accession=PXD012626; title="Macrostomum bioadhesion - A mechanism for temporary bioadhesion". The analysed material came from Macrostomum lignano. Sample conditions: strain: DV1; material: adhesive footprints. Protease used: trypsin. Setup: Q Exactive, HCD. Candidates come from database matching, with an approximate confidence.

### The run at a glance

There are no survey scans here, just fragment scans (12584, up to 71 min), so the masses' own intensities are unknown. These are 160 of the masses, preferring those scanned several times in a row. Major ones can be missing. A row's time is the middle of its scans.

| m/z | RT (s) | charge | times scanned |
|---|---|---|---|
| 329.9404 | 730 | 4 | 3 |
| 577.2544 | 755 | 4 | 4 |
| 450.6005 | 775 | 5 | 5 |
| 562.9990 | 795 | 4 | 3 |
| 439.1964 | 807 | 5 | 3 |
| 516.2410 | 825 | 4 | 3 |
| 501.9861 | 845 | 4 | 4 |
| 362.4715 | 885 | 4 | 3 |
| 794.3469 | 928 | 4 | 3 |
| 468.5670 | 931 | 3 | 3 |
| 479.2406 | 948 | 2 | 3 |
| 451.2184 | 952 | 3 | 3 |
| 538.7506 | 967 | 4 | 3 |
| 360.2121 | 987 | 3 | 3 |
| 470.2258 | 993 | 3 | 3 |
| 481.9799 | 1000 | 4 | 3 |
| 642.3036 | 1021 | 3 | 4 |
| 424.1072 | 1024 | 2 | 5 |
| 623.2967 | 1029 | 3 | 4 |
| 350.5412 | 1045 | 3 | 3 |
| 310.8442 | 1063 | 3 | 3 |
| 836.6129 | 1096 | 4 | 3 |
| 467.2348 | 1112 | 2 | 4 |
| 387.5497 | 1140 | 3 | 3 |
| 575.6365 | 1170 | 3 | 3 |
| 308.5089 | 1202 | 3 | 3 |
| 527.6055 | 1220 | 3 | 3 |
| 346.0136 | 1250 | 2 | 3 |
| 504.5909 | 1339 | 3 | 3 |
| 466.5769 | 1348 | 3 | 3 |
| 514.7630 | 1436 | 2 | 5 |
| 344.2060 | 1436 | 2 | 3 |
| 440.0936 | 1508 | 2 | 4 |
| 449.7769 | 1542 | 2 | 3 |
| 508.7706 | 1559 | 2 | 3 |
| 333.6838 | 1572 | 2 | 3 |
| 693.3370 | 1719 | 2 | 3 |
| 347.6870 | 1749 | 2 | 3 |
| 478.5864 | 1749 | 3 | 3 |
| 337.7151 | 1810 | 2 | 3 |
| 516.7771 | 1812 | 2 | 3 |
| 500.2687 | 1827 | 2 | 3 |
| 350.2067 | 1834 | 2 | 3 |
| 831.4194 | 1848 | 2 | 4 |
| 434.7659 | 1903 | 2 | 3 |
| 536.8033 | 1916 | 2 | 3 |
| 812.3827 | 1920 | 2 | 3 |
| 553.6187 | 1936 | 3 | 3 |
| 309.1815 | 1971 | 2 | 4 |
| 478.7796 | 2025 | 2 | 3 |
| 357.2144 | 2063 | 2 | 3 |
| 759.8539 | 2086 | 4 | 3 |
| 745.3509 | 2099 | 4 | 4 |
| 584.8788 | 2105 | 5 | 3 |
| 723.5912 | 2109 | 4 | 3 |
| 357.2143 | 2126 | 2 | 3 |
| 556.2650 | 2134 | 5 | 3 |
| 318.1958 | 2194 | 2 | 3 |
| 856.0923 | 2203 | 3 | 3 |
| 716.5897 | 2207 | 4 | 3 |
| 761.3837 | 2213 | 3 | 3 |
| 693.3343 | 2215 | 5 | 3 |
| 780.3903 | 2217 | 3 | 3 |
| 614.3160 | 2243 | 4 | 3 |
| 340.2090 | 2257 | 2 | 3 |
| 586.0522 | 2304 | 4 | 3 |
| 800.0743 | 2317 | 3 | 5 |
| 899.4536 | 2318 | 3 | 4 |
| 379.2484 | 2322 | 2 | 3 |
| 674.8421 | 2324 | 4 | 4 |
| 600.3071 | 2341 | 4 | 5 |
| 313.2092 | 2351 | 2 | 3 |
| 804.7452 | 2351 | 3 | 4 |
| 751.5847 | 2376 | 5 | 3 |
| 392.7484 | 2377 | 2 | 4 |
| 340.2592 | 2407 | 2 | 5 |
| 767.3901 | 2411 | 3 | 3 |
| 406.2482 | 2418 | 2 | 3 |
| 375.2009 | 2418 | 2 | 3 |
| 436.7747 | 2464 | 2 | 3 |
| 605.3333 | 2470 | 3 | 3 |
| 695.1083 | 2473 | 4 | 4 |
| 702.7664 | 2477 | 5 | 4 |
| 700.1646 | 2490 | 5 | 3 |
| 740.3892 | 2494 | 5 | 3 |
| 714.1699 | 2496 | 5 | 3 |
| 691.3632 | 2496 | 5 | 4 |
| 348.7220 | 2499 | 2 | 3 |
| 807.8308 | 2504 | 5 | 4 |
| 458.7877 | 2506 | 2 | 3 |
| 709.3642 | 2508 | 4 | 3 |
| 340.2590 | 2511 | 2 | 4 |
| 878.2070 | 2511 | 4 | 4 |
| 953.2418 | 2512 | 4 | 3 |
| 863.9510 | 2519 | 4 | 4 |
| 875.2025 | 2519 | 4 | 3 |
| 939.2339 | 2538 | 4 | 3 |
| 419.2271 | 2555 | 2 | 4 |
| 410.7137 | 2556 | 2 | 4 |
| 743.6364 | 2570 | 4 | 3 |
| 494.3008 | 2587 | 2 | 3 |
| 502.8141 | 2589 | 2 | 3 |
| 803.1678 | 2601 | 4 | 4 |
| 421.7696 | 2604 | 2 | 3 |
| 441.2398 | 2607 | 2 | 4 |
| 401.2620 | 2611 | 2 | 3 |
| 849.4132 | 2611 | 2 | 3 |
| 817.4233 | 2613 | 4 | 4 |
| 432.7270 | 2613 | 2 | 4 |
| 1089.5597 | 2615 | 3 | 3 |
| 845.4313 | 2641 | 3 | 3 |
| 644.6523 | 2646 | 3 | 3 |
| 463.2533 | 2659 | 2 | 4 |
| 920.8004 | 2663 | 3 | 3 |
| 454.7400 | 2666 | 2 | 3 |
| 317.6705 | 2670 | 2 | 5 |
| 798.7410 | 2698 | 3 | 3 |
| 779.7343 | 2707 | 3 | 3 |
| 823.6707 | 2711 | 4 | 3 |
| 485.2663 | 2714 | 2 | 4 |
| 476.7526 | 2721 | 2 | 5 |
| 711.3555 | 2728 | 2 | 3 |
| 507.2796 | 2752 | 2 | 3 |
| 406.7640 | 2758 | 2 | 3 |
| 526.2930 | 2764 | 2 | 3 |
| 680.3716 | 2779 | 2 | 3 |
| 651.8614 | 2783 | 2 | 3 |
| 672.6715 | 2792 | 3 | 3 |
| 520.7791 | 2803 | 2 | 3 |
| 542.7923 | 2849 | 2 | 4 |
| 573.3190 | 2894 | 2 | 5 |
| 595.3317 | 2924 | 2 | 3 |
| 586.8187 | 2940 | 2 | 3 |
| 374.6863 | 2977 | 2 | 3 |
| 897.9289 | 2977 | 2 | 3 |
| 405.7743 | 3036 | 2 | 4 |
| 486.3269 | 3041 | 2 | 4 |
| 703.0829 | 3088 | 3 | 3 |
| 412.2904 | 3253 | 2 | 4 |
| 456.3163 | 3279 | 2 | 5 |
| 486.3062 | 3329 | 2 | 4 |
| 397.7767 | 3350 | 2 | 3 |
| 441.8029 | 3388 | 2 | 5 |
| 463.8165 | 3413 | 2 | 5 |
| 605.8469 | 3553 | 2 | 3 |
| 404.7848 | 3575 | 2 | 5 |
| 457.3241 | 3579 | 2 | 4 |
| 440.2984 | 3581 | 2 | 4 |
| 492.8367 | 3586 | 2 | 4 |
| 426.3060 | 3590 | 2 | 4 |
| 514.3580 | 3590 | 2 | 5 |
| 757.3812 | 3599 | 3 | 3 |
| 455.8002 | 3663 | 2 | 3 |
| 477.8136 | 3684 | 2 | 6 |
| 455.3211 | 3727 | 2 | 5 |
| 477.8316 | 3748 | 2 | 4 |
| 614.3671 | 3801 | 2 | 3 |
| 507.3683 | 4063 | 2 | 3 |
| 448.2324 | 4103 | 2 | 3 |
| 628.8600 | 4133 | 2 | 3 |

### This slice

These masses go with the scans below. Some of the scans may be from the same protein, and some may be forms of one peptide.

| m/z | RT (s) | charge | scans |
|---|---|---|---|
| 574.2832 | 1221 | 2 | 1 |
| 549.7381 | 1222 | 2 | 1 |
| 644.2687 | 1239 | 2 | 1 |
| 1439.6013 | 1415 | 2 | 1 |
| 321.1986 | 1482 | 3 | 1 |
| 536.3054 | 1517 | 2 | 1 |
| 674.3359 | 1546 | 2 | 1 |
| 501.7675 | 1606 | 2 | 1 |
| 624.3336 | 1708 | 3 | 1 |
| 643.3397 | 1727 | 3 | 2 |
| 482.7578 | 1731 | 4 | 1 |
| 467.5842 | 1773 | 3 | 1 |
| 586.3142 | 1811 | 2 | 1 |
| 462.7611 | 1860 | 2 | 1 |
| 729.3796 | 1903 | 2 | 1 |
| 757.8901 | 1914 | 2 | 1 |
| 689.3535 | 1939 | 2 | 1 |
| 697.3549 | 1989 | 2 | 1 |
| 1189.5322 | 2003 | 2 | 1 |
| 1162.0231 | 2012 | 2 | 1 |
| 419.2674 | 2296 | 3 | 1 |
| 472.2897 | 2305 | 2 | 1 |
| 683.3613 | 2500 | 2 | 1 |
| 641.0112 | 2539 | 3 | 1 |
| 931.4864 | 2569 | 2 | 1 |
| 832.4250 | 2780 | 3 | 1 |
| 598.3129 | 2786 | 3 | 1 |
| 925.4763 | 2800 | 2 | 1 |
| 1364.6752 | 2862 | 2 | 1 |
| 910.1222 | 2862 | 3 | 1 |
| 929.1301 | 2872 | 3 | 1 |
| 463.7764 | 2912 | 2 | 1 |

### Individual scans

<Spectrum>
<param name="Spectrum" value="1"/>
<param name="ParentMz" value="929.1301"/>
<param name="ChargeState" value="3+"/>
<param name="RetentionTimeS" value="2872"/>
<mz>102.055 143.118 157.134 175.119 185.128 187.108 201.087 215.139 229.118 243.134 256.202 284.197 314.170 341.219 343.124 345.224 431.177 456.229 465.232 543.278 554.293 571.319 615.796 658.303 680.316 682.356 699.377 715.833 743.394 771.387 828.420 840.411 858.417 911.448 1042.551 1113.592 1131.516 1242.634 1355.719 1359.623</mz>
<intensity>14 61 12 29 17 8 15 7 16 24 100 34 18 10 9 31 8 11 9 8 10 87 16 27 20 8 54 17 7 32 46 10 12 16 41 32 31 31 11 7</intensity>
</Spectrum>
Ranking: {"(+57.02)-LIGSDDISASDVEALEALTEQPEGLR": "low"}
Source protein: a variant or close relative of VWFD domain-containing protein (BOX15_Mlig008746g5, A0A267G4B8), if the peptide is right
Fragment matches: 175.12 [y1], 345.22 [y3], 571.32 [y5], 699.38 [y6], 828.42 [y7], 465.23 [y8(2+)], 1042.55 [y9], 1113.59 [y10], 1242.63 [y11], 1355.72 [y12], 284.20 [b2], 341.22 [b3], 543.28 [b5], 658.30 [b6], 771.39 [b7], 858.42 [b8], 1131.52 [b11], 1359.62 [b13], 554.29 [y5-NH3], 682.36 [y6-NH3], 456.23 [y8-H2O(2+)], 840.41 [b8-H2O], 911.45 [b9-H2O], 143.12 [a1], 256.20 [a2], 743.39 [a7], 157.13 [internal-AL-CO], 185.13 [internal-AL], 201.09 [internal-EA], 215.14 [internal-LT], 229.12 [internal-DI], 243.13 [internal-LE], 314.17 [internal-EAL], 431.18 [internal-SDDI], 102.06 [imm E]

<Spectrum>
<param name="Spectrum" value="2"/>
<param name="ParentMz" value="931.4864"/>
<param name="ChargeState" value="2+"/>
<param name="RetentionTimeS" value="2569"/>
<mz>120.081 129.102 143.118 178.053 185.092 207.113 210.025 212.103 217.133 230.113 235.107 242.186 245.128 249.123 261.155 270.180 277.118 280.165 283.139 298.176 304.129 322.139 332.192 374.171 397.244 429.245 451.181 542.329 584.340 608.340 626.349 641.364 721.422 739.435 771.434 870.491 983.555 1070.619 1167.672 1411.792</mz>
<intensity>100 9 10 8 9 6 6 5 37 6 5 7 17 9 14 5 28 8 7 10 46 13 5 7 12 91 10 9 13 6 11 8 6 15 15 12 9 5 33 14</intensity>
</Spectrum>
Ranking: {"SSFEPFPSIVTQIPANK": "very high"}
Source protein: VWFD domain-containing protein (BOX15_Mlig026350g1, A0A267GUZ7)
Fragment matches: 261.16 [y2], 332.19 [y3], 429.25 [y4], 542.33 [y5], 771.43 [y7], 1070.62 [y10], 1167.67 [y11], 584.34 [y11(2+)], 1411.79 [y13], 322.14 [b3], 451.18 [b4], 129.10 [y1-H2O], 304.13 [b3-H2O], 185.09 [internal-PS], 207.11 [internal-SF-CO], 212.10 [internal-TQ-H2O], 217.13 [internal-PF-CO], 230.11 [internal-TQ], 235.11 [internal-SF], 245.13 [internal-PF], 249.12 [internal-FE-CO], 277.12 [internal-FE], 280.17 [internal-PSI-H2O], 283.14 [internal-PAN], 298.18 [internal-PSI], 374.17 [internal-FEP], 397.24 [internal-PSIV], 626.35 [internal-PSIVTQ], 641.36 [internal-PFPSIV], 120.08 [imm F]

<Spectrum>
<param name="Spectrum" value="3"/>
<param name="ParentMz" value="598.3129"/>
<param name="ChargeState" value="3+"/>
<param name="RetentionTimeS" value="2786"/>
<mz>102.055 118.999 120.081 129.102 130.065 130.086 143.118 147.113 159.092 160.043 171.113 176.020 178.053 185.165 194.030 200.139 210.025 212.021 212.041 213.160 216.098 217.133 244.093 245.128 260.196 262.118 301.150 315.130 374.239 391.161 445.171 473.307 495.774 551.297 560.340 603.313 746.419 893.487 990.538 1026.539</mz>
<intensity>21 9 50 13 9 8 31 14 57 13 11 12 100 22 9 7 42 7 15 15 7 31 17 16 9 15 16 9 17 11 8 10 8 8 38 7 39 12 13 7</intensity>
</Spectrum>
Ranking: {"VLFNEAEPFWSVNIK": "very high"}
Source protein: VWFD domain-containing protein (BOX15_Mlig008746g5, A0A267G4B8)
Fragment matches: 147.11 [y1], 260.20 [y2], 374.24 [y3], 473.31 [y4], 560.34 [y5], 746.42 [y6], 893.49 [y7], 990.54 [y8], 495.77 [y8(2+)], 213.16 [b2], 603.31 [b5], 129.10 [y1-H2O], 130.09 [y1-NH3], 185.17 [a2], 216.10 [internal-NE-CO], 217.13 [internal-PF-CO], 244.09 [internal-NE], 245.13 [internal-PF], 262.12 [internal-FN], 301.15 [internal-SVN], 315.13 [internal-NEA], 391.16 [internal-FNE], 102.06 [imm E], 120.08 [imm F], 159.09 [imm W]

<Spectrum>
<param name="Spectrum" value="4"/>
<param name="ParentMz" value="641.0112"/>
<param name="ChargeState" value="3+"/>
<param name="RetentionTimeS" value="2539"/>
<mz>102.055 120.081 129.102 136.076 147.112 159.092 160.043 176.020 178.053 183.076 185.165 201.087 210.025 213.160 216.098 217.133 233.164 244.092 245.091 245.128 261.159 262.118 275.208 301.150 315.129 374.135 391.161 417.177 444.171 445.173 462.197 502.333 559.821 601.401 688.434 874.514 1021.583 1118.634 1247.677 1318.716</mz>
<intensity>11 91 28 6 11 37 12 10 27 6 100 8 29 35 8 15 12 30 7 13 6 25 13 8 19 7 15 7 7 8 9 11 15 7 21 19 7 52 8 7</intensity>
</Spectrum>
Against scan 3, this peptide measures about 128.09 Da heavier. The peaks in common include that scan's b2 and y1. Moved by the same mass: that scan's y3 to 502.33 (y4 here), y4 to 601.40 (y5 here), y5 to 688.43 (y6 here), y6 to 874.51 (y7 here), y7 to 1021.58 (y8 here).
Ranking: {"VLFNEAEPFWSVNIKK": "very high"}
Source protein: VWFD domain-containing protein (BOX15_Mlig008746g5, A0A267G4B8)
Fragment matches: 147.11 [y1], 275.21 [y2], 502.33 [y4], 601.40 [y5], 688.43 [y6], 874.51 [y7], 1021.58 [y8], 1118.63 [y9], 559.82 [y9(2+)], 1247.68 [y10], 1318.72 [y11], 213.16 [b2], 129.10 [y1-H2O], 185.17 [a2], 183.08 [internal-EA-H2O], 201.09 [internal-EA], 216.10 [internal-NE-CO], 217.13 [internal-PF-CO], 233.16 [internal-LF-CO], 244.09 [internal-NE], 245.13 [internal-PF], 261.16 [internal-LF], 262.12 [internal-FN], 301.15 [internal-SVN], 315.13 [internal-NEA], 391.16 [internal-FNE], 444.17 [internal-NEAE], 462.20 [internal-FNEA], 102.06 [imm E], 120.08 [imm F], 159.09 [imm W]

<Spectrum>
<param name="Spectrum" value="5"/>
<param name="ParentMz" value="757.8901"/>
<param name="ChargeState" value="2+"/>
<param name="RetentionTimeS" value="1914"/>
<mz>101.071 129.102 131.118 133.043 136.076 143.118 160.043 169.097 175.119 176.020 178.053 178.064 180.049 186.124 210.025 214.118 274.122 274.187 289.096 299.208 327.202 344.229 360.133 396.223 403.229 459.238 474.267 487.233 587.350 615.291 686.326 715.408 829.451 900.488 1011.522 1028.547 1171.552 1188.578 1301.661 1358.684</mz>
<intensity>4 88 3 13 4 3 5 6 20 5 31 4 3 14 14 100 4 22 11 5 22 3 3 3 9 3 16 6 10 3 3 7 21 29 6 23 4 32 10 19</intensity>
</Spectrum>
Ranking: {"(+57.02)-VGLC(+57.02)QANQLAEVR": "high"}
Source protein: a variant or close relative of VWFD domain-containing protein (BOX15_Mlig008746g5, A0A267G4B8)
Fragment matches: 175.12 [y1], 274.19 [y2], 403.23 [y3], 474.27 [y4], 587.35 [y5], 715.41 [y6], 829.45 [y7], 900.49 [y8], 1028.55 [y9], 1188.58 [y10], 1301.66 [y11], 1358.68 [y12], 214.12 [b2], 327.20 [b3], 487.23 [b4], 615.29 [b5], 686.33 [b6], 1011.52 [y9-NH3], 1171.55 [y10-NH3], 129.10 [a1], 186.12 [a2], 299.21 [a3], 459.24 [a4], 274.12 [internal-LC(+57.02)], 289.10 [internal-C(+57.02)Q], 360.13 [internal-C(+57.02)QA], 101.07 [imm Q], 133.04 [imm C(cam)]

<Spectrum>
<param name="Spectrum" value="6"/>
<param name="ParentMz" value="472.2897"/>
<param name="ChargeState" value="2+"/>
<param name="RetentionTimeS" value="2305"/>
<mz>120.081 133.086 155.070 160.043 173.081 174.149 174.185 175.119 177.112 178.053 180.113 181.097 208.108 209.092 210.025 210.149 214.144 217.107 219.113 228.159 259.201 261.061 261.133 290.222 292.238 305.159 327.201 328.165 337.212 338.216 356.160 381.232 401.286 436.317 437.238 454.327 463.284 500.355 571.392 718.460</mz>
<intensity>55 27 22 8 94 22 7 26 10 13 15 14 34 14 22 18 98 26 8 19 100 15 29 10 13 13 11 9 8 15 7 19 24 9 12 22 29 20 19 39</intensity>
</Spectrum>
Ranking: {"QPFAVLLR": "very high"}
Source protein: VWFD domain-containing protein (BOX15_Mlig008746g5, A0A267G4B8)
Fragment matches: 175.12 [y1], 401.29 [y3], 500.36 [y4], 571.39 [y5], 718.46 [y6], 208.11 [b2-H2O], 209.09 [b2-NH3], 356.16 [b3-NH3], 463.28 [parent-H2O(2+)], 120.08 [imm F]

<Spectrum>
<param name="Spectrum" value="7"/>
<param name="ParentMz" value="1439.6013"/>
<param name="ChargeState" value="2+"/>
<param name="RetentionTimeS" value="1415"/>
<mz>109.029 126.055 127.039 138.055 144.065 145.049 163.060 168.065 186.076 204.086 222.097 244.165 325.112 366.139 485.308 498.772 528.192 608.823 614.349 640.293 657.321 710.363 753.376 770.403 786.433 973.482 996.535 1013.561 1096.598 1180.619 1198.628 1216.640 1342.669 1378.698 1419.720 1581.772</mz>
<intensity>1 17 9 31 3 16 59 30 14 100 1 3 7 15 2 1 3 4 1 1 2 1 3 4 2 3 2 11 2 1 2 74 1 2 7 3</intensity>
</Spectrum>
Ranking: {"IN(+1864.63)ATEQLPK": "high"}
Source protein: VWFD domain-containing protein (BOX15_Mlig008746g5, A0A267G4B8)
Fragment matches: 244.17 [y2], 485.31 [y4], 614.35 [y5], 786.43 [y7], 657.32 [b6], 770.40 [b7], 640.29 [b6-NH3], 753.38 [b7-NH3], 138.06 [oxonium HexNAc fragment], 144.07 [oxonium HexNAc fragment], 168.07 [oxonium HexNAc-2H2O], 186.08 [oxonium HexNAc-H2O], 204.09 [oxonium HexNAc], 366.14 [oxonium HexHexNAc], 528.19 [oxonium Hex2HexNAc], 608.82 [Y1(2+)], 710.36 [Y2(2+)], 1013.56 [Y0], 1216.64 [Y1], 1419.72 [Y2], 1581.77 [Y3]

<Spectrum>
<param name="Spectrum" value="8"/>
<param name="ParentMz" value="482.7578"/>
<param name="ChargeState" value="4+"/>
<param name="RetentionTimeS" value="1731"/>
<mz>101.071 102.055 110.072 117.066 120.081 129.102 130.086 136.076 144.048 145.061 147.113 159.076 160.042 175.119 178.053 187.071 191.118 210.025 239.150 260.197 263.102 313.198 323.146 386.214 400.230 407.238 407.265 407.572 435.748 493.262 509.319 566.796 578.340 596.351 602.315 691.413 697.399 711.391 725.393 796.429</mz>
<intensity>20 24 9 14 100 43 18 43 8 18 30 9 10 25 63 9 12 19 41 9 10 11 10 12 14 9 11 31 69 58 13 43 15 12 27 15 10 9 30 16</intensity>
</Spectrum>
Ranking: {"(+57.02)-VRPVSEAFDAASVRPNR": "moderate"}
Source protein: VWFD domain-containing protein (BOX15_Mlig026350g1, A0A267GUZ7), if the peptide is right
Fragment matches: 175.12 [y1], 386.21 [y3], 400.23 [y7(2+)], 435.75 [y8(2+)], 493.26 [y9(2+)], 566.80 [y10(2+)], 602.32 [y11(2+)], 313.20 [b2], 509.32 [b4], 596.35 [b5], 725.39 [b6], 796.43 [b7], 711.39 [y6-NH3], 578.34 [b5-H2O], 129.10 [a1], 697.40 [a6], 159.08 [internal-AS], 187.07 [internal-DA], 263.10 [internal-FD], 102.06 [imm E], 120.08 [imm F]

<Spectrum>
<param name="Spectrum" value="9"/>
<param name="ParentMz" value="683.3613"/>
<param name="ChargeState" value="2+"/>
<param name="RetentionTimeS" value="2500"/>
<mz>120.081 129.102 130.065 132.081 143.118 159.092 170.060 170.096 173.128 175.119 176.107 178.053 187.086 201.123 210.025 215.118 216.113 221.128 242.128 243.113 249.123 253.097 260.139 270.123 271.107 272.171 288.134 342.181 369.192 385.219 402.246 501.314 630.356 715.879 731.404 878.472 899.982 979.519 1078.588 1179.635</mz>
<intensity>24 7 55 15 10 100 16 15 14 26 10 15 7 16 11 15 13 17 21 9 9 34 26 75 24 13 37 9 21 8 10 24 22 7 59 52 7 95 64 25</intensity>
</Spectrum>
Ranking: {"WTVTFTEVNLR": "very high"}
Source protein: VWFD domain-containing protein (BOX15_Mlig008746g5, A0A267G4B8)
Fragment matches: 175.12 [y1], 402.25 [y3], 501.31 [y4], 630.36 [y5], 731.40 [y6], 878.47 [y7], 979.52 [y8], 1078.59 [y9], 1179.64 [y10], 288.13 [b2], 385.22 [y3-NH3], 270.12 [b2-H2O], 369.19 [b3-H2O], 260.14 [a2], 173.13 [internal-TV-CO], 201.12 [internal-TV], 221.13 [internal-TF-CO], 249.12 [internal-TF], 120.08 [imm F], 159.09 [imm W]

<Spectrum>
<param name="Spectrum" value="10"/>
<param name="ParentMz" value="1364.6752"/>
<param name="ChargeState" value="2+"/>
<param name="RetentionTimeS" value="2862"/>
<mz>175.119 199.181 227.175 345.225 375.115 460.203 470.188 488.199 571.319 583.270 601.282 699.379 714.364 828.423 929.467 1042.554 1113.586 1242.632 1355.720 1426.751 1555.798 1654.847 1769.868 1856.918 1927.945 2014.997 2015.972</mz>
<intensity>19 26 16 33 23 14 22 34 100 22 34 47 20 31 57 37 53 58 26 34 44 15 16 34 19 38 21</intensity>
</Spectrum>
Ranking: {"LIGSDDISASDVEALEALTEQPEGLR": "very high"}
Source protein: a variant or close relative of VWFD domain-containing protein (BOX15_Mlig008746g5, A0A267G4B8)
Fragment matches: 175.12 [y1], 345.23 [y3], 571.32 [y5], 699.38 [y6], 828.42 [y7], 929.47 [y8], 1042.55 [y9], 1113.59 [y10], 1242.63 [y11], 1355.72 [y12], 1426.75 [y13], 1555.80 [y14], 1654.85 [y15], 1769.87 [y16], 1856.92 [y17], 1927.95 [y18], 2015.00 [y19], 227.18 [b2], 601.28 [b6], 714.36 [b7], 583.27 [b6-H2O], 199.18 [a2], 375.12 [internal-GSDD]

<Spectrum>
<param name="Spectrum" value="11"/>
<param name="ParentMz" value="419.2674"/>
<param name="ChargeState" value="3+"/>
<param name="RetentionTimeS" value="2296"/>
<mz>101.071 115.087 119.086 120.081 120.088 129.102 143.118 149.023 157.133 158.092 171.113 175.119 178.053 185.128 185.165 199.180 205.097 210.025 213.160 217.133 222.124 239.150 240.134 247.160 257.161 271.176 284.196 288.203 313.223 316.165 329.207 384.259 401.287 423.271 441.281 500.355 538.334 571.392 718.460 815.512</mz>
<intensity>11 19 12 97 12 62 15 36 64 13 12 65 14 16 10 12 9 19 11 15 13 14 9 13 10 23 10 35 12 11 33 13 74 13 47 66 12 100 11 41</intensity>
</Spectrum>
Against scan 6, the neutral mass is about 312.22 Da heavier. Shared peaks include scan 6's y1, y3, y4, y5 and y6.
Ranking: {"ALKQPFAVLLR": "very high"}
Source protein: VWFD domain-containing protein (BOX15_Mlig008746g5, A0A267G4B8)
Fragment matches: 175.12 [y1], 288.20 [y2], 401.29 [y3], 500.36 [y4], 571.39 [y5], 718.46 [y6], 815.51 [y7], 185.13 [b2], 313.22 [b3], 441.28 [b4], 538.33 [b5], 158.09 [y1-NH3], 271.18 [y2-NH3], 384.26 [y3-NH3], 423.27 [b4-H2O], 157.13 [a2], 143.12 [internal-AV-CO], 171.11 [internal-AV], 185.17 [internal-VL-CO], 213.16 [internal-VL], 257.16 [internal-KQ], 284.20 [internal-AVL], 316.17 [internal-PFA], 101.07 [imm Q], 120.08 [imm F]

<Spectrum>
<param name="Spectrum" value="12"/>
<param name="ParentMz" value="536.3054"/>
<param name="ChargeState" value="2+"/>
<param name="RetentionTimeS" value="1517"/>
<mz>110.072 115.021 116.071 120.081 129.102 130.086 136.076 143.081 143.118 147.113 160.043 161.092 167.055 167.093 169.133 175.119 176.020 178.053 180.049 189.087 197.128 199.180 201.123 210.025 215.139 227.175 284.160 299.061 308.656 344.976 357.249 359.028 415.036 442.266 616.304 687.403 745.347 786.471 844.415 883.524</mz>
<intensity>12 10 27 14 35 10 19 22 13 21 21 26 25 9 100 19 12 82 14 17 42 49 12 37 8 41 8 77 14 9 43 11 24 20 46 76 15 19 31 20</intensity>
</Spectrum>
Ranking: {"STPVSAATPLK": "very high"}
Source protein: VWFD domain-containing protein (BOX15_Mlig026350g1, A0A267GUZ7)
Fragment matches: 147.11 [y1], 357.25 [y3], 687.40 [y7], 786.47 [y8], 883.52 [y9], 442.27 [y9(2+)], 189.09 [b2], 129.10 [y1-H2O], 130.09 [y1-NH3], 161.09 [a2], 284.16 [internal-PVS]

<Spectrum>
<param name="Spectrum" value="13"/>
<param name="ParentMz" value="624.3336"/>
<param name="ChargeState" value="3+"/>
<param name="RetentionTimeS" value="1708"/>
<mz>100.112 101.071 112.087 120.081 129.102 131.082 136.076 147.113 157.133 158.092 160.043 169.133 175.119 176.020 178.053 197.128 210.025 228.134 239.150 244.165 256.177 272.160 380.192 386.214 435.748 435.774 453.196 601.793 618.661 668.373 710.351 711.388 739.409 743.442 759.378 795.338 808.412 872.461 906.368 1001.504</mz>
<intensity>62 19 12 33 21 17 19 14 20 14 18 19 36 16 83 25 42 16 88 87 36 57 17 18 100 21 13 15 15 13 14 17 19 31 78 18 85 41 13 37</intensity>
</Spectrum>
Ranking: {"VRPVSEAFDAASVRPNR": "high"}
Source protein: VWFD domain-containing protein (BOX15_Mlig026350g1, A0A267GUZ7)
Fragment matches: 175.12 [y1], 386.21 [y3], 435.75 [y8(2+)], 710.35 [y13(2+)], 808.41 [y15(2+)], 256.18 [b2], 668.37 [b6], 739.41 [b7], 1001.50 [b9], 158.09 [y1-NH3], 711.39 [y6-NH3], 239.15 [b2-NH3], 120.08 [b2-NH3(2+)], 618.66 [parent-NH3(3+)], 112.09 [imm R-NH3]

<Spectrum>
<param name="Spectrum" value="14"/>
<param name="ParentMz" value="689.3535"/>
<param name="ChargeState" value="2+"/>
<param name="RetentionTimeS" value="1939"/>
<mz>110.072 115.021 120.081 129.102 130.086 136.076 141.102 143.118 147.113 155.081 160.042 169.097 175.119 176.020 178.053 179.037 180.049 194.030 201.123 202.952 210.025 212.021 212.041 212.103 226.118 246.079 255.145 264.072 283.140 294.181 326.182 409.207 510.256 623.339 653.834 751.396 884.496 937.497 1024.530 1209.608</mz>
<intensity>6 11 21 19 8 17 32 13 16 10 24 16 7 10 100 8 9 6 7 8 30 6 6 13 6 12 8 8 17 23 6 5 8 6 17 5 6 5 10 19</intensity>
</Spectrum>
Ranking: {"APGGASSVQLTDFK": "very high"}
Source protein: VWFD domain-containing protein (BOX15_Mlig026350g1, A0A267GUZ7)
Fragment matches: 147.11 [y1], 294.18 [y2], 409.21 [y3], 510.26 [y4], 623.34 [y5], 751.40 [y6], 937.50 [y8], 1024.53 [y9], 1209.61 [y12], 653.83 [y13(2+)], 169.10 [b2], 226.12 [b3], 283.14 [b4], 129.10 [y1-H2O], 130.09 [y1-NH3], 141.10 [a2], 255.15 [a4], 212.10 [internal-PGG], 120.08 [imm F]

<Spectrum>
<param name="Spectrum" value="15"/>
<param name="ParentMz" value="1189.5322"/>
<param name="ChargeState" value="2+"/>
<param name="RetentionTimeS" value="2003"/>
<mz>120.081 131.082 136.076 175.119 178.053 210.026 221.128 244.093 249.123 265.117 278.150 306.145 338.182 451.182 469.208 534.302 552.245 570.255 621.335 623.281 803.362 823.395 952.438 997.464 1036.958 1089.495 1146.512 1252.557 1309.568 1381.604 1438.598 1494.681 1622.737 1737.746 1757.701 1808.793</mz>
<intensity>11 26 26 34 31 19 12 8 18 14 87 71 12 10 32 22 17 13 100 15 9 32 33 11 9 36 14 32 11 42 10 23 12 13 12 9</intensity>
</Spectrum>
Ranking: {"(+57.02)-TFYTADQIEYHESDSPVYR": "moderate"}
Source protein: VWFD domain-containing protein (BOX15_Mlig008746g5, A0A267G4B8), if the peptide is right
Fragment matches: 175.12 [y1], 338.18 [y2], 534.30 [y4], 621.34 [y5], 823.40 [y7], 952.44 [y8], 1089.50 [y9], 1252.56 [y10], 1381.60 [y11], 1494.68 [y12], 1622.74 [y13], 1808.79 [y15], 1036.96 [y17(2+)], 306.15 [b2], 469.21 [b3], 570.26 [b4], 997.46 [b8], 803.36 [y13-NH3(2+)], 552.25 [b4-H2O], 623.28 [b5-H2O], 131.08 [a1], 278.15 [a2], 244.09 [internal-DQ], 265.12 [internal-YT], 451.18 [internal-YTAD], 120.08 [imm F], 136.08 [imm Y]

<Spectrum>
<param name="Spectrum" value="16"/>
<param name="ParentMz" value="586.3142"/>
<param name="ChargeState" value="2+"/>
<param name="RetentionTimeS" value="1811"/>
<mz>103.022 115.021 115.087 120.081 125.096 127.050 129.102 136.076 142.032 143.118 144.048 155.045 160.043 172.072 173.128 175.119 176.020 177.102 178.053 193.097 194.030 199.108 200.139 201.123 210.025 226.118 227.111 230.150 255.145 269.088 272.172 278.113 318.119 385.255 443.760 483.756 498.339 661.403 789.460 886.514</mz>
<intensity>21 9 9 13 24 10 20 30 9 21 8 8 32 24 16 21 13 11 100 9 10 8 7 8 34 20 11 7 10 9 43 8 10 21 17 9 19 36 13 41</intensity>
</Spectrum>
Ranking: {"GNNPQYILPR": "very high"}
Source protein: VWFD domain-containing protein (BOX15_Mlig026350g1, A0A267GUZ7)
Fragment matches: 175.12 [y1], 272.17 [y2], 385.26 [y3], 498.34 [y4], 661.40 [y5], 789.46 [y6], 886.51 [y7], 443.76 [y7(2+)], 172.07 [b2], 255.15 [y2-NH3], 155.05 [b2-NH3], 269.09 [b3-NH3], 136.08 [imm Y]

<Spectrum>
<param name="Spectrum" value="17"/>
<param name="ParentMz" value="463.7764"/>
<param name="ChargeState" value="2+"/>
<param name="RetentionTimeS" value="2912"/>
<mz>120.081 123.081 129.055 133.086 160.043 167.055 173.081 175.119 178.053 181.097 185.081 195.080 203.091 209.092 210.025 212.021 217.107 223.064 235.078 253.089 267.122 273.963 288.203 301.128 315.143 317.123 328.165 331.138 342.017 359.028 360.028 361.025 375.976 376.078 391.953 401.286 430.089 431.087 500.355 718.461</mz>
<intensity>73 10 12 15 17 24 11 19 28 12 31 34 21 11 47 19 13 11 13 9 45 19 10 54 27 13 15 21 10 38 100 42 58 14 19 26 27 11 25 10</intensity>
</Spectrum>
Against scan 6, this peptide measures about 17.03 Da lighter. Recurring here: scan 6's y1, y3, y4 and y6.
Ranking: {"(-17.03)-QPFAVLLR": "very high"}
Source protein: VWFD domain-containing protein (BOX15_Mlig008746g5, A0A267G4B8)
Fragment matches: 175.12 [y1], 288.20 [y2], 401.29 [y3], 500.36 [y4], 718.46 [y6], 209.09 [b2], 181.10 [a2], 328.17 [a3], 120.08 [imm F]

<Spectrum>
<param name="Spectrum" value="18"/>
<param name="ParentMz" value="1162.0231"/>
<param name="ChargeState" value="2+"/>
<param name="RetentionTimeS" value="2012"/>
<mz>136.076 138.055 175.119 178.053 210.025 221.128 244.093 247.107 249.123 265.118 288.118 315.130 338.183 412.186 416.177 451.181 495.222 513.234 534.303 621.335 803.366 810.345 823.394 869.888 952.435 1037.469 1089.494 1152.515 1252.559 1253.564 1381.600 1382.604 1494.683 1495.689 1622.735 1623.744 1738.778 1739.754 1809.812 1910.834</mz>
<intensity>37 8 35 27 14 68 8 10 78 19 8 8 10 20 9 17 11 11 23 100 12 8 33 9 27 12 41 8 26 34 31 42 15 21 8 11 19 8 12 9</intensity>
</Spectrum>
Ranking: {"TFYTADQ(+0.98)IEYHESDSPVYR with an M+1 precursor": "low", "TFYTADQIEYHESDSPVYR with an M+2 precursor": "very low"}
A deamidated peptide is hard to tell from a heavier isotope of the unmodified one.
Source protein: VWFD domain-containing protein (BOX15_Mlig008746g5, A0A267G4B8)
Fragment matches for the first candidate: 175.12 [y1], 338.18 [y2], 534.30 [y4], 621.34 [y5], 823.39 [y7], 952.44 [y8], 1089.49 [y9], 1252.56 [y10], 1381.60 [y11], 1494.68 [y12], 869.89 [y14(2+)], 1910.83 [y16], 249.12 [b2], 412.19 [b3], 513.23 [b4], 803.37 [y13-H2O(2+)], 495.22 [b4-H2O], 221.13 [a2], 1152.52 [parent-H2O(2+)], 247.11 [internal-YT-H2O], 265.12 [internal-YT], 288.12 [internal-TAD], 451.18 [internal-YTAD], 136.08 [imm Y], 1253.56 [y10+i], 1382.60 [y11+i], 1495.69 [y12+i]

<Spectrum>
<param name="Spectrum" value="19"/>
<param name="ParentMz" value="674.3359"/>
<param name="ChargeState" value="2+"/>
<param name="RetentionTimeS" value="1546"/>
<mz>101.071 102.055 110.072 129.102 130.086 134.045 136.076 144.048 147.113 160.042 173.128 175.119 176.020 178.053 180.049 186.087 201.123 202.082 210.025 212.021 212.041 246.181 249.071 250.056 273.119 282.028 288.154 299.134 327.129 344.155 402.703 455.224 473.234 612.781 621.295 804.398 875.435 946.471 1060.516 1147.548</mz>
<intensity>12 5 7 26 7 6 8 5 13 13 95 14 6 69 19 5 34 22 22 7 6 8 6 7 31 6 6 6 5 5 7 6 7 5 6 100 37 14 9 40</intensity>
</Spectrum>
Ranking: {"TVSNAAPTSTGWR": "very high"}
Source protein: VWFD domain-containing protein (BOX15_Mlig026350g1, A0A267GUZ7)
Fragment matches: 175.12 [y1], 804.40 [y7], 402.70 [y7(2+)], 875.44 [y8], 946.47 [y9], 1060.52 [y10], 1147.55 [y11], 201.12 [b2], 288.15 [b3], 473.23 [b5], 455.22 [b5-H2O], 173.13 [a2], 186.09 [internal-NA], 202.08 [internal-SN], 273.12 [internal-SNA], 344.16 [internal-SNAA]

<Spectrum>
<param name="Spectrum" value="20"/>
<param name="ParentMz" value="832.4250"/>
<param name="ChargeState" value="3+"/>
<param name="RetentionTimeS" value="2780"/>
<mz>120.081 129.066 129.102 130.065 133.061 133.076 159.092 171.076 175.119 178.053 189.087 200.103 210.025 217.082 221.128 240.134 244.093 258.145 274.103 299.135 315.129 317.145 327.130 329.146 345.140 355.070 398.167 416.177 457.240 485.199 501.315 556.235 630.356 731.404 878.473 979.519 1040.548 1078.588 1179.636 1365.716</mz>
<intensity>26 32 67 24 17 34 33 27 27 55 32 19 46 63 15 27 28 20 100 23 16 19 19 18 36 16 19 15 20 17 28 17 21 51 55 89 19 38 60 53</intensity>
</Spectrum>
Ranking: {"TDGAASAVAGAEKWTVTFTEVNLR with an M+1 precursor": "very high"}
Source protein: VWFD domain-containing protein (BOX15_Mlig008746g5, A0A267G4B8)
Fragment matches: 175.12 [y1], 501.32 [y4], 630.36 [y5], 731.40 [y6], 878.47 [y7], 979.52 [y8], 1078.59 [y9], 1179.64 [y10], 1365.72 [y11], 217.08 [b2], 274.10 [b3], 345.14 [b4], 416.18 [b5], 327.13 [b4-H2O], 398.17 [b5-H2O], 485.20 [b6-H2O], 556.24 [b7-H2O], 189.09 [a2], 317.15 [a4], 129.07 [internal-GA], 200.10 [internal-GAA], 240.13 [internal-EK-H2O], 244.09 [internal-DGA], 258.15 [internal-EK], 315.13 [internal-DGAA], 329.15 [internal-AGAE], 120.08 [imm F], 159.09 [imm W]

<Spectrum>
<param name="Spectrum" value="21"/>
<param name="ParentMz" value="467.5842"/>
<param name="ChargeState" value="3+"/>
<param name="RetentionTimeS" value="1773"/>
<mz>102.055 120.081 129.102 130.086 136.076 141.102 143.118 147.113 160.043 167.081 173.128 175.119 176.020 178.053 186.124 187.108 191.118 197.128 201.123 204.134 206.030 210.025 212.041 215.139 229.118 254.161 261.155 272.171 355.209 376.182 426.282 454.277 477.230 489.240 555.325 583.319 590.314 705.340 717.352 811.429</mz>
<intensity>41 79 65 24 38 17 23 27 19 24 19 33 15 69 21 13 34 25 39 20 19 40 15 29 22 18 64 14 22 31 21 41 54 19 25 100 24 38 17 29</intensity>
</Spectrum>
Ranking: {"RPTVEIDLTDGGK": "very high"}
Source protein: VWFD domain-containing protein (BOX15_Mlig026350g1, A0A267GUZ7)
Fragment matches: 147.11 [y1], 204.13 [y2], 261.16 [y3], 376.18 [y4], 477.23 [y5], 590.31 [y6], 705.34 [y7], 254.16 [b2], 355.21 [b3], 454.28 [b4], 583.32 [b5], 811.43 [b7], 129.10 [y1-H2O], 130.09 [y1-NH3], 186.12 [y2-H2O], 187.11 [y2-NH3], 426.28 [a4], 555.33 [a5], 102.06 [imm E]

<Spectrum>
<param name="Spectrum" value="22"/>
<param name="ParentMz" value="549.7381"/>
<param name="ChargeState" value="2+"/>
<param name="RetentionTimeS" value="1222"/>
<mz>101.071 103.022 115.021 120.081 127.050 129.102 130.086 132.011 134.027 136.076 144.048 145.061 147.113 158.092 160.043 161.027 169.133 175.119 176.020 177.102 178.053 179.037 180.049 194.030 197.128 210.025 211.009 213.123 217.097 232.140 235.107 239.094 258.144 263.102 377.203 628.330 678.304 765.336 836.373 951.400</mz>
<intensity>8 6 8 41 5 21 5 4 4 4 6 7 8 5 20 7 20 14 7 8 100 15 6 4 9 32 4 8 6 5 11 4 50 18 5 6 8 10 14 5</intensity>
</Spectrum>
Ranking: {"FDASSTEEGR": "very high"}
Source protein: VWFD domain-containing protein (BOX15_Mlig026350g1, A0A267GUZ7)
Fragment matches: 175.12 [y1], 232.14 [y2], 678.30 [y6], 765.34 [y7], 836.37 [y8], 951.40 [y9], 263.10 [b2], 158.09 [y1-NH3], 235.11 [a2], 120.08 [imm F]

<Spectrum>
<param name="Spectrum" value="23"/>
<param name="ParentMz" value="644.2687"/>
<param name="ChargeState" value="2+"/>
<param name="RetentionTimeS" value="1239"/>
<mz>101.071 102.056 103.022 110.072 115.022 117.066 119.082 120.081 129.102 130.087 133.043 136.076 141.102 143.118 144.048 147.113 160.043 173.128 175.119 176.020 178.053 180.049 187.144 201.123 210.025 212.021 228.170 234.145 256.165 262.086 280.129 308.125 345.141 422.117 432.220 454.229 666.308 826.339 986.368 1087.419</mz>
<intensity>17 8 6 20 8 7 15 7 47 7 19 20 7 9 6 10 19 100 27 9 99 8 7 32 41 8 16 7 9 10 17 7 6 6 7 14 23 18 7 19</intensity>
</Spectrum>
Ranking: {"TVTC(+57.02)C(+57.02)PDGYSK": "very high"}
Source protein: VWFD domain-containing protein (BOX15_Mlig026350g1, A0A267GUZ7)
Fragment matches: 147.11 [y1], 234.15 [y2], 454.23 [y4], 666.31 [y6], 826.34 [y7], 986.37 [y8], 1087.42 [y9], 201.12 [b2], 129.10 [y1-H2O], 130.09 [y1-NH3], 173.13 [a2], 308.13 [internal-GYS], 422.12 [internal-TC(+57.02)C(+57.02)], 133.04 [imm C(cam)], 136.08 [imm Y]

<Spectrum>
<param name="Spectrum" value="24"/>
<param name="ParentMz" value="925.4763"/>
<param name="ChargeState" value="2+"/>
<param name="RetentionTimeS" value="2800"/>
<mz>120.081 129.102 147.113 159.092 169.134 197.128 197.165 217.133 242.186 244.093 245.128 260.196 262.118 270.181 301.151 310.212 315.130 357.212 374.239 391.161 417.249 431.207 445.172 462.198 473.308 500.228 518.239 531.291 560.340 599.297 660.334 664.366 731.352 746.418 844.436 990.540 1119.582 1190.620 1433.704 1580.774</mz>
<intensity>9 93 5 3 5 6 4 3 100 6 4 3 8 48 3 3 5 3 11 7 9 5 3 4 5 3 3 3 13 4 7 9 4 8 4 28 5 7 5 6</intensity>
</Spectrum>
Compared with scan 3, this peptide measures about 57.02 Da heavier. The peaks in common include that scan's y1, y2, y3, y4, y5, y6 and y8. Shifted by that mass: scan 3's b2 to 270.18, b5 to 660.33.
Ranking: {"(+57.02)-VLFNEAEPFWSVNIK": "moderate"}
Source protein: VWFD domain-containing protein (BOX15_Mlig008746g5, A0A267G4B8), if the peptide is right
Fragment matches: 147.11 [y1], 260.20 [y2], 374.24 [y3], 473.31 [y4], 560.34 [y5], 746.42 [y6], 990.54 [y8], 1119.58 [y9], 1190.62 [y10], 1433.70 [y12], 1580.77 [y13], 270.18 [b2], 417.25 [b3], 531.29 [b4], 660.33 [b5], 357.21 [y3-NH3], 129.10 [a1], 242.19 [a2], 217.13 [internal-PF-CO], 244.09 [internal-NE], 245.13 [internal-PF], 262.12 [internal-FN], 301.15 [internal-SVN], 315.13 [internal-NEA], 391.16 [internal-FNE], 431.21 [internal-PFW], 462.20 [internal-FNEA], 518.24 [internal-PFWS], 731.35 [internal-PFWSVN], 120.08 [imm F], 159.09 [imm W]

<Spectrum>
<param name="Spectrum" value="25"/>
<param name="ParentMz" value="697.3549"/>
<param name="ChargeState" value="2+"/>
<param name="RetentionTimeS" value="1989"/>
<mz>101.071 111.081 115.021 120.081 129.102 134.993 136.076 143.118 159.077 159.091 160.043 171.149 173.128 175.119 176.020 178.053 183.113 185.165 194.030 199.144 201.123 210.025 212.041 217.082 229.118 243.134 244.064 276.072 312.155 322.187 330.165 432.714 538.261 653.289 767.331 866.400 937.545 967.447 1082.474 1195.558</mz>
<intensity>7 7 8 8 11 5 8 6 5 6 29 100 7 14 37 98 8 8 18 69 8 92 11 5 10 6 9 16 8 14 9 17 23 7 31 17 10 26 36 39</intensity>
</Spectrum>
Ranking: {"VVLDTVNDSEFR": "high"}
Source protein: a variant or close relative of VWFD domain-containing protein (BOX15_Mlig008746g5, A0A267G4B8)
Fragment matches: 175.12 [y1], 322.19 [y2], 538.26 [y4], 653.29 [y5], 767.33 [y6], 866.40 [y7], 967.45 [y8], 1082.47 [y9], 1195.56 [y10], 199.14 [b2], 171.15 [a2], 173.13 [internal-TV-CO], 183.11 [internal-TV-H2O], 201.12 [internal-TV], 217.08 [internal-DT], 229.12 [internal-LD], 312.16 [internal-LDT-H2O], 330.17 [internal-LDT], 120.08 [imm F]

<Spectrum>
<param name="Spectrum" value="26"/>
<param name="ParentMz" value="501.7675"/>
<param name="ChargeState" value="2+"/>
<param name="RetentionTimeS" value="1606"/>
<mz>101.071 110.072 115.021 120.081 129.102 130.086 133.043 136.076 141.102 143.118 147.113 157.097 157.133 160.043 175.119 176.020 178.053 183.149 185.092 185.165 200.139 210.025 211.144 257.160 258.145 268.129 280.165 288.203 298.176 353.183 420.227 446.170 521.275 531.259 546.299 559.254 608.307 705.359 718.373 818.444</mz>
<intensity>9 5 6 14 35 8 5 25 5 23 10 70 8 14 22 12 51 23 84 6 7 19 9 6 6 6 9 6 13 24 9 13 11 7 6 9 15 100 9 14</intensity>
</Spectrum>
Ranking: {"SPLPSTC(+57.02)LK": "very high"}
Source protein: VWFD domain-containing protein (BOX15_Mlig026350g1, A0A267GUZ7)
Fragment matches: 147.11 [y1], 420.23 [y3], 521.28 [y4], 608.31 [y5], 705.36 [y6], 353.18 [y6(2+)], 818.44 [y7], 185.09 [b2], 298.18 [b3], 129.10 [y1-H2O], 130.09 [y1-NH3], 280.17 [b3-H2O], 157.10 [a2], 183.15 [internal-PL-CO], 211.14 [internal-PL], 446.17 [internal-PSTC(+57.02)], 559.25 [internal-PSTC(+57.02)L], 133.04 [imm C(cam)]

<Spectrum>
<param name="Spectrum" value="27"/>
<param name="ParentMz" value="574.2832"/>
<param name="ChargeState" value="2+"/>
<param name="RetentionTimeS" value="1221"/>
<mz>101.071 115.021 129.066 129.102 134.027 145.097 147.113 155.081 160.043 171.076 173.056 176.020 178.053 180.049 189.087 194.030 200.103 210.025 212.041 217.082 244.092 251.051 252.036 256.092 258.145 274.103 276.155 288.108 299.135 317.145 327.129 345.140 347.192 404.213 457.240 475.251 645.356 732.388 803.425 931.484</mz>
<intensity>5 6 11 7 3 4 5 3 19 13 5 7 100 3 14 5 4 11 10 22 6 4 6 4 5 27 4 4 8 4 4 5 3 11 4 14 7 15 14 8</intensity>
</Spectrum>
Ranking: {"TDGAASAVAGAEK": "very high"}
Source protein: VWFD domain-containing protein (BOX15_Mlig008746g5, A0A267G4B8)
Fragment matches: 147.11 [y1], 276.16 [y2], 347.19 [y3], 404.21 [y4], 475.25 [y5], 645.36 [y7], 732.39 [y8], 803.43 [y9], 931.48 [y11], 217.08 [b2], 274.10 [b3], 345.14 [b4], 129.10 [y1-H2O], 258.15 [y2-H2O], 457.24 [y5-H2O], 256.09 [b3-H2O], 327.13 [b4-H2O], 189.09 [a2], 317.15 [a4], 200.10 [internal-GAA], 244.09 [internal-DGA]

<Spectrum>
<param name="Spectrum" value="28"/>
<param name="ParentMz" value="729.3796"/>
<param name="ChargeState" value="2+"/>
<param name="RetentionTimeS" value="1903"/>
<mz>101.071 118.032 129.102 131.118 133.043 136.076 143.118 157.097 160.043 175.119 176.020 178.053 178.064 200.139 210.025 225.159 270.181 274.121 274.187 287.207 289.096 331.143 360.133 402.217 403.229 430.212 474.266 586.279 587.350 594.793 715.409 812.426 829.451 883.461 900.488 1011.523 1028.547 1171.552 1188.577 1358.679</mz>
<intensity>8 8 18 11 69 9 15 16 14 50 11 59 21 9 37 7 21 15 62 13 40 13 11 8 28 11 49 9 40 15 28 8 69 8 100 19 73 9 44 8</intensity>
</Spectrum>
Compared with scan 5, the neutral mass is about 57.02 Da lighter. Shared peaks include scan 5's y4, y5, y6, y7, y8, y9, y10 and y12. Moved by the same mass: scan 5's b2 to 157.10, b3 to 270.18, b4 to 430.21.
Ranking: {"VGLC(+57.02)QANQLAEVR": "very high"}
Source protein: a variant or close relative of VWFD domain-containing protein (BOX15_Mlig008746g5, A0A267G4B8)
Fragment matches: 175.12 [y1], 274.19 [y2], 403.23 [y3], 474.27 [y4], 587.35 [y5], 715.41 [y6], 829.45 [y7], 900.49 [y8], 1028.55 [y9], 1188.58 [y10], 594.79 [y10(2+)], 1358.68 [y12], 157.10 [b2], 270.18 [b3], 430.21 [b4], 812.43 [y7-NH3], 883.46 [y8-NH3], 1011.52 [y9-NH3], 1171.55 [y10-NH3], 586.28 [y10-NH3(2+)], 129.10 [a2], 402.22 [a4], 274.12 [internal-LC(+57.02)], 289.10 [internal-C(+57.02)Q], 331.14 [internal-GLC(+57.02)], 360.13 [internal-C(+57.02)QA], 101.07 [imm Q], 133.04 [imm C(cam)]

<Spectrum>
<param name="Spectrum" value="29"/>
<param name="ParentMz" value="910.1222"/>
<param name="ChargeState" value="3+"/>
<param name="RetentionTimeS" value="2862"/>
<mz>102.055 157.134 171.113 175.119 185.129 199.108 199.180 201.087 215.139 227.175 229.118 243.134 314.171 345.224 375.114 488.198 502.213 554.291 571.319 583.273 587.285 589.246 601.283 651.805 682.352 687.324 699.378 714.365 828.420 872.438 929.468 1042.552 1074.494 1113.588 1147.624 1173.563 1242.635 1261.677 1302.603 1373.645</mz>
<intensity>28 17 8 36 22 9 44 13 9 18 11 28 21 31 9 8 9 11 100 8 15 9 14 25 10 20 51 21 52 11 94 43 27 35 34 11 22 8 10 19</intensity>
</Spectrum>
The same neutral mass as scan 10, in a different charge state and at about the same time. Recurring here: scan 10's y3, y5, y6, y7, y8, y9, y10 and y11.
Ranking: {"LIGSDDISASDVEALEALTEQPEGLR": "very high"}
Source protein: a variant or close relative of VWFD domain-containing protein (BOX15_Mlig008746g5, A0A267G4B8)
Fragment matches: 175.12 [y1], 345.22 [y3], 571.32 [y5], 699.38 [y6], 828.42 [y7], 929.47 [y8], 1042.55 [y9], 1113.59 [y10], 1242.64 [y11], 227.18 [b2], 601.28 [b6], 714.37 [b7], 872.44 [b9], 1074.49 [b11], 1173.56 [b12], 1302.60 [b13], 1373.65 [b14], 554.29 [y5-NH3], 682.35 [y6-NH3], 583.27 [b6-H2O], 199.18 [a2], 157.13 [internal-AL-CO], 171.11 [internal-IG], 185.13 [internal-AL], 201.09 [internal-EA], 215.14 [internal-LT], 229.12 [internal-DI], 243.13 [internal-LE], 314.17 [internal-EAL], 375.11 [internal-GSDD], 102.06 [imm E]

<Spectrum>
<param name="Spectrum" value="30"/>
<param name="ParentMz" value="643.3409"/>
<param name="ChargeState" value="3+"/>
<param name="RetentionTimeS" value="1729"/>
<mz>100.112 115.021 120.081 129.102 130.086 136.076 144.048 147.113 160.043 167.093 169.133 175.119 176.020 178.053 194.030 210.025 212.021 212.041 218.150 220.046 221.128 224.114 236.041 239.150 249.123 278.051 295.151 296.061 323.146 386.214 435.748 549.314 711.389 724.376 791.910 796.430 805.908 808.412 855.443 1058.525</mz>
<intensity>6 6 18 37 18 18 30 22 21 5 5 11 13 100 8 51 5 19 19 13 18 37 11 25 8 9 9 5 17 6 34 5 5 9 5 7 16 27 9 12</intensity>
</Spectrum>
Ranking: {"(+57.02)-VRPVSEAFDAASVRPNR": "very low"}
Source protein: VWFD domain-containing protein (BOX15_Mlig026350g1, A0A267GUZ7), if the peptide is right
Fragment matches: 175.12 [y1], 386.21 [y3], 435.75 [y8(2+)], 808.41 [y15(2+)], 796.43 [b7], 1058.53 [b9], 711.39 [y6-NH3], 129.10 [a1], 120.08 [imm F]

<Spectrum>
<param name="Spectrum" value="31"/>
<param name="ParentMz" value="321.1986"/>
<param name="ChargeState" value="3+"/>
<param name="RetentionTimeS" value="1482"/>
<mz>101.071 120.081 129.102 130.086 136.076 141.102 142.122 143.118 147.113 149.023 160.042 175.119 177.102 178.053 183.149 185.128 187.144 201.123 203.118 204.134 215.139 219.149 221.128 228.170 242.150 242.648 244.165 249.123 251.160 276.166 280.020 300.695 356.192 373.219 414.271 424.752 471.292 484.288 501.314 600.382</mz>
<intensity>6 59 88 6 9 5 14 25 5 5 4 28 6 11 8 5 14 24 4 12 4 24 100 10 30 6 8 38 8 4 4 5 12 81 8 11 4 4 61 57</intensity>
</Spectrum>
Ranking: {"ITFVKPTR": "very high"}
Source protein: VWFD domain-containing protein (BOX15_Mlig026350g1, A0A267GUZ7)
Fragment matches: 175.12 [y1], 276.17 [y2], 373.22 [y3], 501.31 [y4], 251.16 [y4(2+)], 600.38 [y5], 300.70 [y5(2+)], 424.75 [y7(2+)], 215.14 [b2], 356.19 [y3-NH3], 484.29 [y4-NH3], 242.65 [y4-NH3(2+)], 187.14 [a2], 221.13 [internal-TF-CO], 228.17 [internal-VK], 249.12 [internal-TF], 120.08 [imm F]

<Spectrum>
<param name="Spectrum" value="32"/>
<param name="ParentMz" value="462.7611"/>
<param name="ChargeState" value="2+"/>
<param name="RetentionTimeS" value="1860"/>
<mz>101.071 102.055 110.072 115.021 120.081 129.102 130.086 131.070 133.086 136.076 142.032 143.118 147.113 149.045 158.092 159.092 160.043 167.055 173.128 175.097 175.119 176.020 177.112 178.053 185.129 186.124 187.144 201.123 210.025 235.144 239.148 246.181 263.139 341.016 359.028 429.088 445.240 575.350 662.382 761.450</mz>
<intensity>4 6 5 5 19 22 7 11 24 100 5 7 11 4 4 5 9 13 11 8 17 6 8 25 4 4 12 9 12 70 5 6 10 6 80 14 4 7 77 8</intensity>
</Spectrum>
Ranking: {"YVSISSLR": "very high"}
Source protein: VWFD domain-containing protein (BOX15_Mlig026350g1, A0A267GUZ7)
Fragment matches: 175.12 [y1], 575.35 [y5], 662.38 [y6], 761.45 [y7], 263.14 [b2], 158.09 [y1-NH3], 445.24 [b4-H2O], 235.14 [a2], 173.13 [internal-SI-CO], 201.12 [internal-SI], 136.08 [imm Y]

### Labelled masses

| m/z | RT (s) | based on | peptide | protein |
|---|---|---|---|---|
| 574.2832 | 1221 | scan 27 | TDGAASAVAGAEK | VWFD domain-containing protein (A0A267G4B8) |
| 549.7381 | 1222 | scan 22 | FDASSTEEGR | VWFD domain-containing protein (A0A267GUZ7) |
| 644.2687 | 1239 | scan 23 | TVTC(+57.02)C(+57.02)PDGYSK | VWFD domain-containing protein (A0A267GUZ7) |
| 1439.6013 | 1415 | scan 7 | IN(+1864.63)ATEQLPK | VWFD domain-containing protein (A0A267G4B8) |
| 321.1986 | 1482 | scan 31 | ITFVKPTR | VWFD domain-containing protein (A0A267GUZ7) |
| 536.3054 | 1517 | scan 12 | STPVSAATPLK | VWFD domain-containing protein (A0A267GUZ7) |
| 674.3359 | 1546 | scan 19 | TVSNAAPTSTGWR | VWFD domain-containing protein (A0A267GUZ7) |
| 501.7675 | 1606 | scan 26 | SPLPSTC(+57.02)LK | VWFD domain-containing protein (A0A267GUZ7) |
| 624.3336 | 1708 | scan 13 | VRPVSEAFDAASVRPNR | VWFD domain-containing protein (A0A267GUZ7) |
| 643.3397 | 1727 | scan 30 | (+57.02)-VRPVSEAFDAASVRPNR (only a guess) | VWFD domain-containing protein (A0A267GUZ7), if the peptide is right |
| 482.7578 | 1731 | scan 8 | (+57.02)-VRPVSEAFDAASVRPNR (uncertain) | VWFD domain-containing protein (A0A267GUZ7), if the peptide is right |
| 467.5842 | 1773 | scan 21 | RPTVEIDLTDGGK | VWFD domain-containing protein (A0A267GUZ7) |
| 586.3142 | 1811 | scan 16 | GNNPQYILPR | VWFD domain-containing protein (A0A267GUZ7) |
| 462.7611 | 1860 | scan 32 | YVSISSLR | VWFD domain-containing protein (A0A267GUZ7) |
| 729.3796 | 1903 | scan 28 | VGLC(+57.02)QANQLAEVR | a variant or close relative of VWFD domain-containing protein (A0A267G4B8) |
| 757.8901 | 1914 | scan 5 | (+57.02)-VGLC(+57.02)QANQLAEVR | a variant or close relative of VWFD domain-containing protein (A0A267G4B8) |
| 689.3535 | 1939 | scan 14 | APGGASSVQLTDFK | VWFD domain-containing protein (A0A267GUZ7) |
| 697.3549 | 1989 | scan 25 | VVLDTVNDSEFR | a variant or close relative of VWFD domain-containing protein (A0A267G4B8) |
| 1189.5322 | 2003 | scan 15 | (+57.02)-TFYTADQIEYHESDSPVYR (uncertain) | VWFD domain-containing protein (A0A267G4B8), if the peptide is right |
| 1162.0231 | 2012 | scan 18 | TFYTADQ(+0.98)IEYHESDSPVYR with an M+1 precursor (uncertain) | VWFD domain-containing protein (A0A267G4B8) |
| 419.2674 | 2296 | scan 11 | ALKQPFAVLLR | VWFD domain-containing protein (A0A267G4B8) |
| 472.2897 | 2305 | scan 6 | QPFAVLLR | VWFD domain-containing protein (A0A267G4B8) |
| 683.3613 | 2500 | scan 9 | WTVTFTEVNLR | VWFD domain-containing protein (A0A267G4B8) |
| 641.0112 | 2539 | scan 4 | VLFNEAEPFWSVNIKK | VWFD domain-containing protein (A0A267G4B8) |
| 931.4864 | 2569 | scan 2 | SSFEPFPSIVTQIPANK | VWFD domain-containing protein (A0A267GUZ7) |
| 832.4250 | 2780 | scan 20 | TDGAASAVAGAEKWTVTFTEVNLR with an M+1 precursor | VWFD domain-containing protein (A0A267G4B8) |
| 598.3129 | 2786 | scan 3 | VLFNEAEPFWSVNIK | VWFD domain-containing protein (A0A267G4B8) |
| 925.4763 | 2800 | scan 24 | (+57.02)-VLFNEAEPFWSVNIK (uncertain) | VWFD domain-containing protein (A0A267G4B8), if the peptide is right |
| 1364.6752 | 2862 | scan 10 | LIGSDDISASDVEALEALTEQPEGLR | a variant or close relative of VWFD domain-containing protein (A0A267G4B8) |
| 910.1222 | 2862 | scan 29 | LIGSDDISASDVEALEALTEQPEGLR | a variant or close relative of VWFD domain-containing protein (A0A267G4B8) |
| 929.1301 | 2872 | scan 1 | (+57.02)-LIGSDDISASDVEALEALTEQPEGLR (uncertain) | a variant or close relative of VWFD domain-containing protein (A0A267G4B8), if the peptide is right |
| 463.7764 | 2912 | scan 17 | (-17.03)-QPFAVLLR | VWFD domain-containing protein (A0A267G4B8) |

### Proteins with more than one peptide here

- Scans 2, 12, 13, 14, 16, 19, 21, 22, 23, 26, 31 and 32: 12 peptides of VWFD domain-containing protein (BOX15_Mlig026350g1, A0A267GUZ7). These scans cover residues 3116-3132, 3243-3255, 3817-3824, 4344-4353, 5498-5505, 5664-5674, 6124-6140, 7131-7144, 7157-7167, 7189-7197 and 7361-7383 of its 7972 residues. Scans 8 and 30 may belong here too.
- Scans 3, 4, 5, 6, 7, 9, 10, 11, 17, 18, 20, 25, 27, 28 and 29: 12 peptides of VWFD domain-containing protein (BOX15_Mlig008746g5, A0A267G4B8) or of its close relatives. Scans 1, 15 and 24 may belong here too.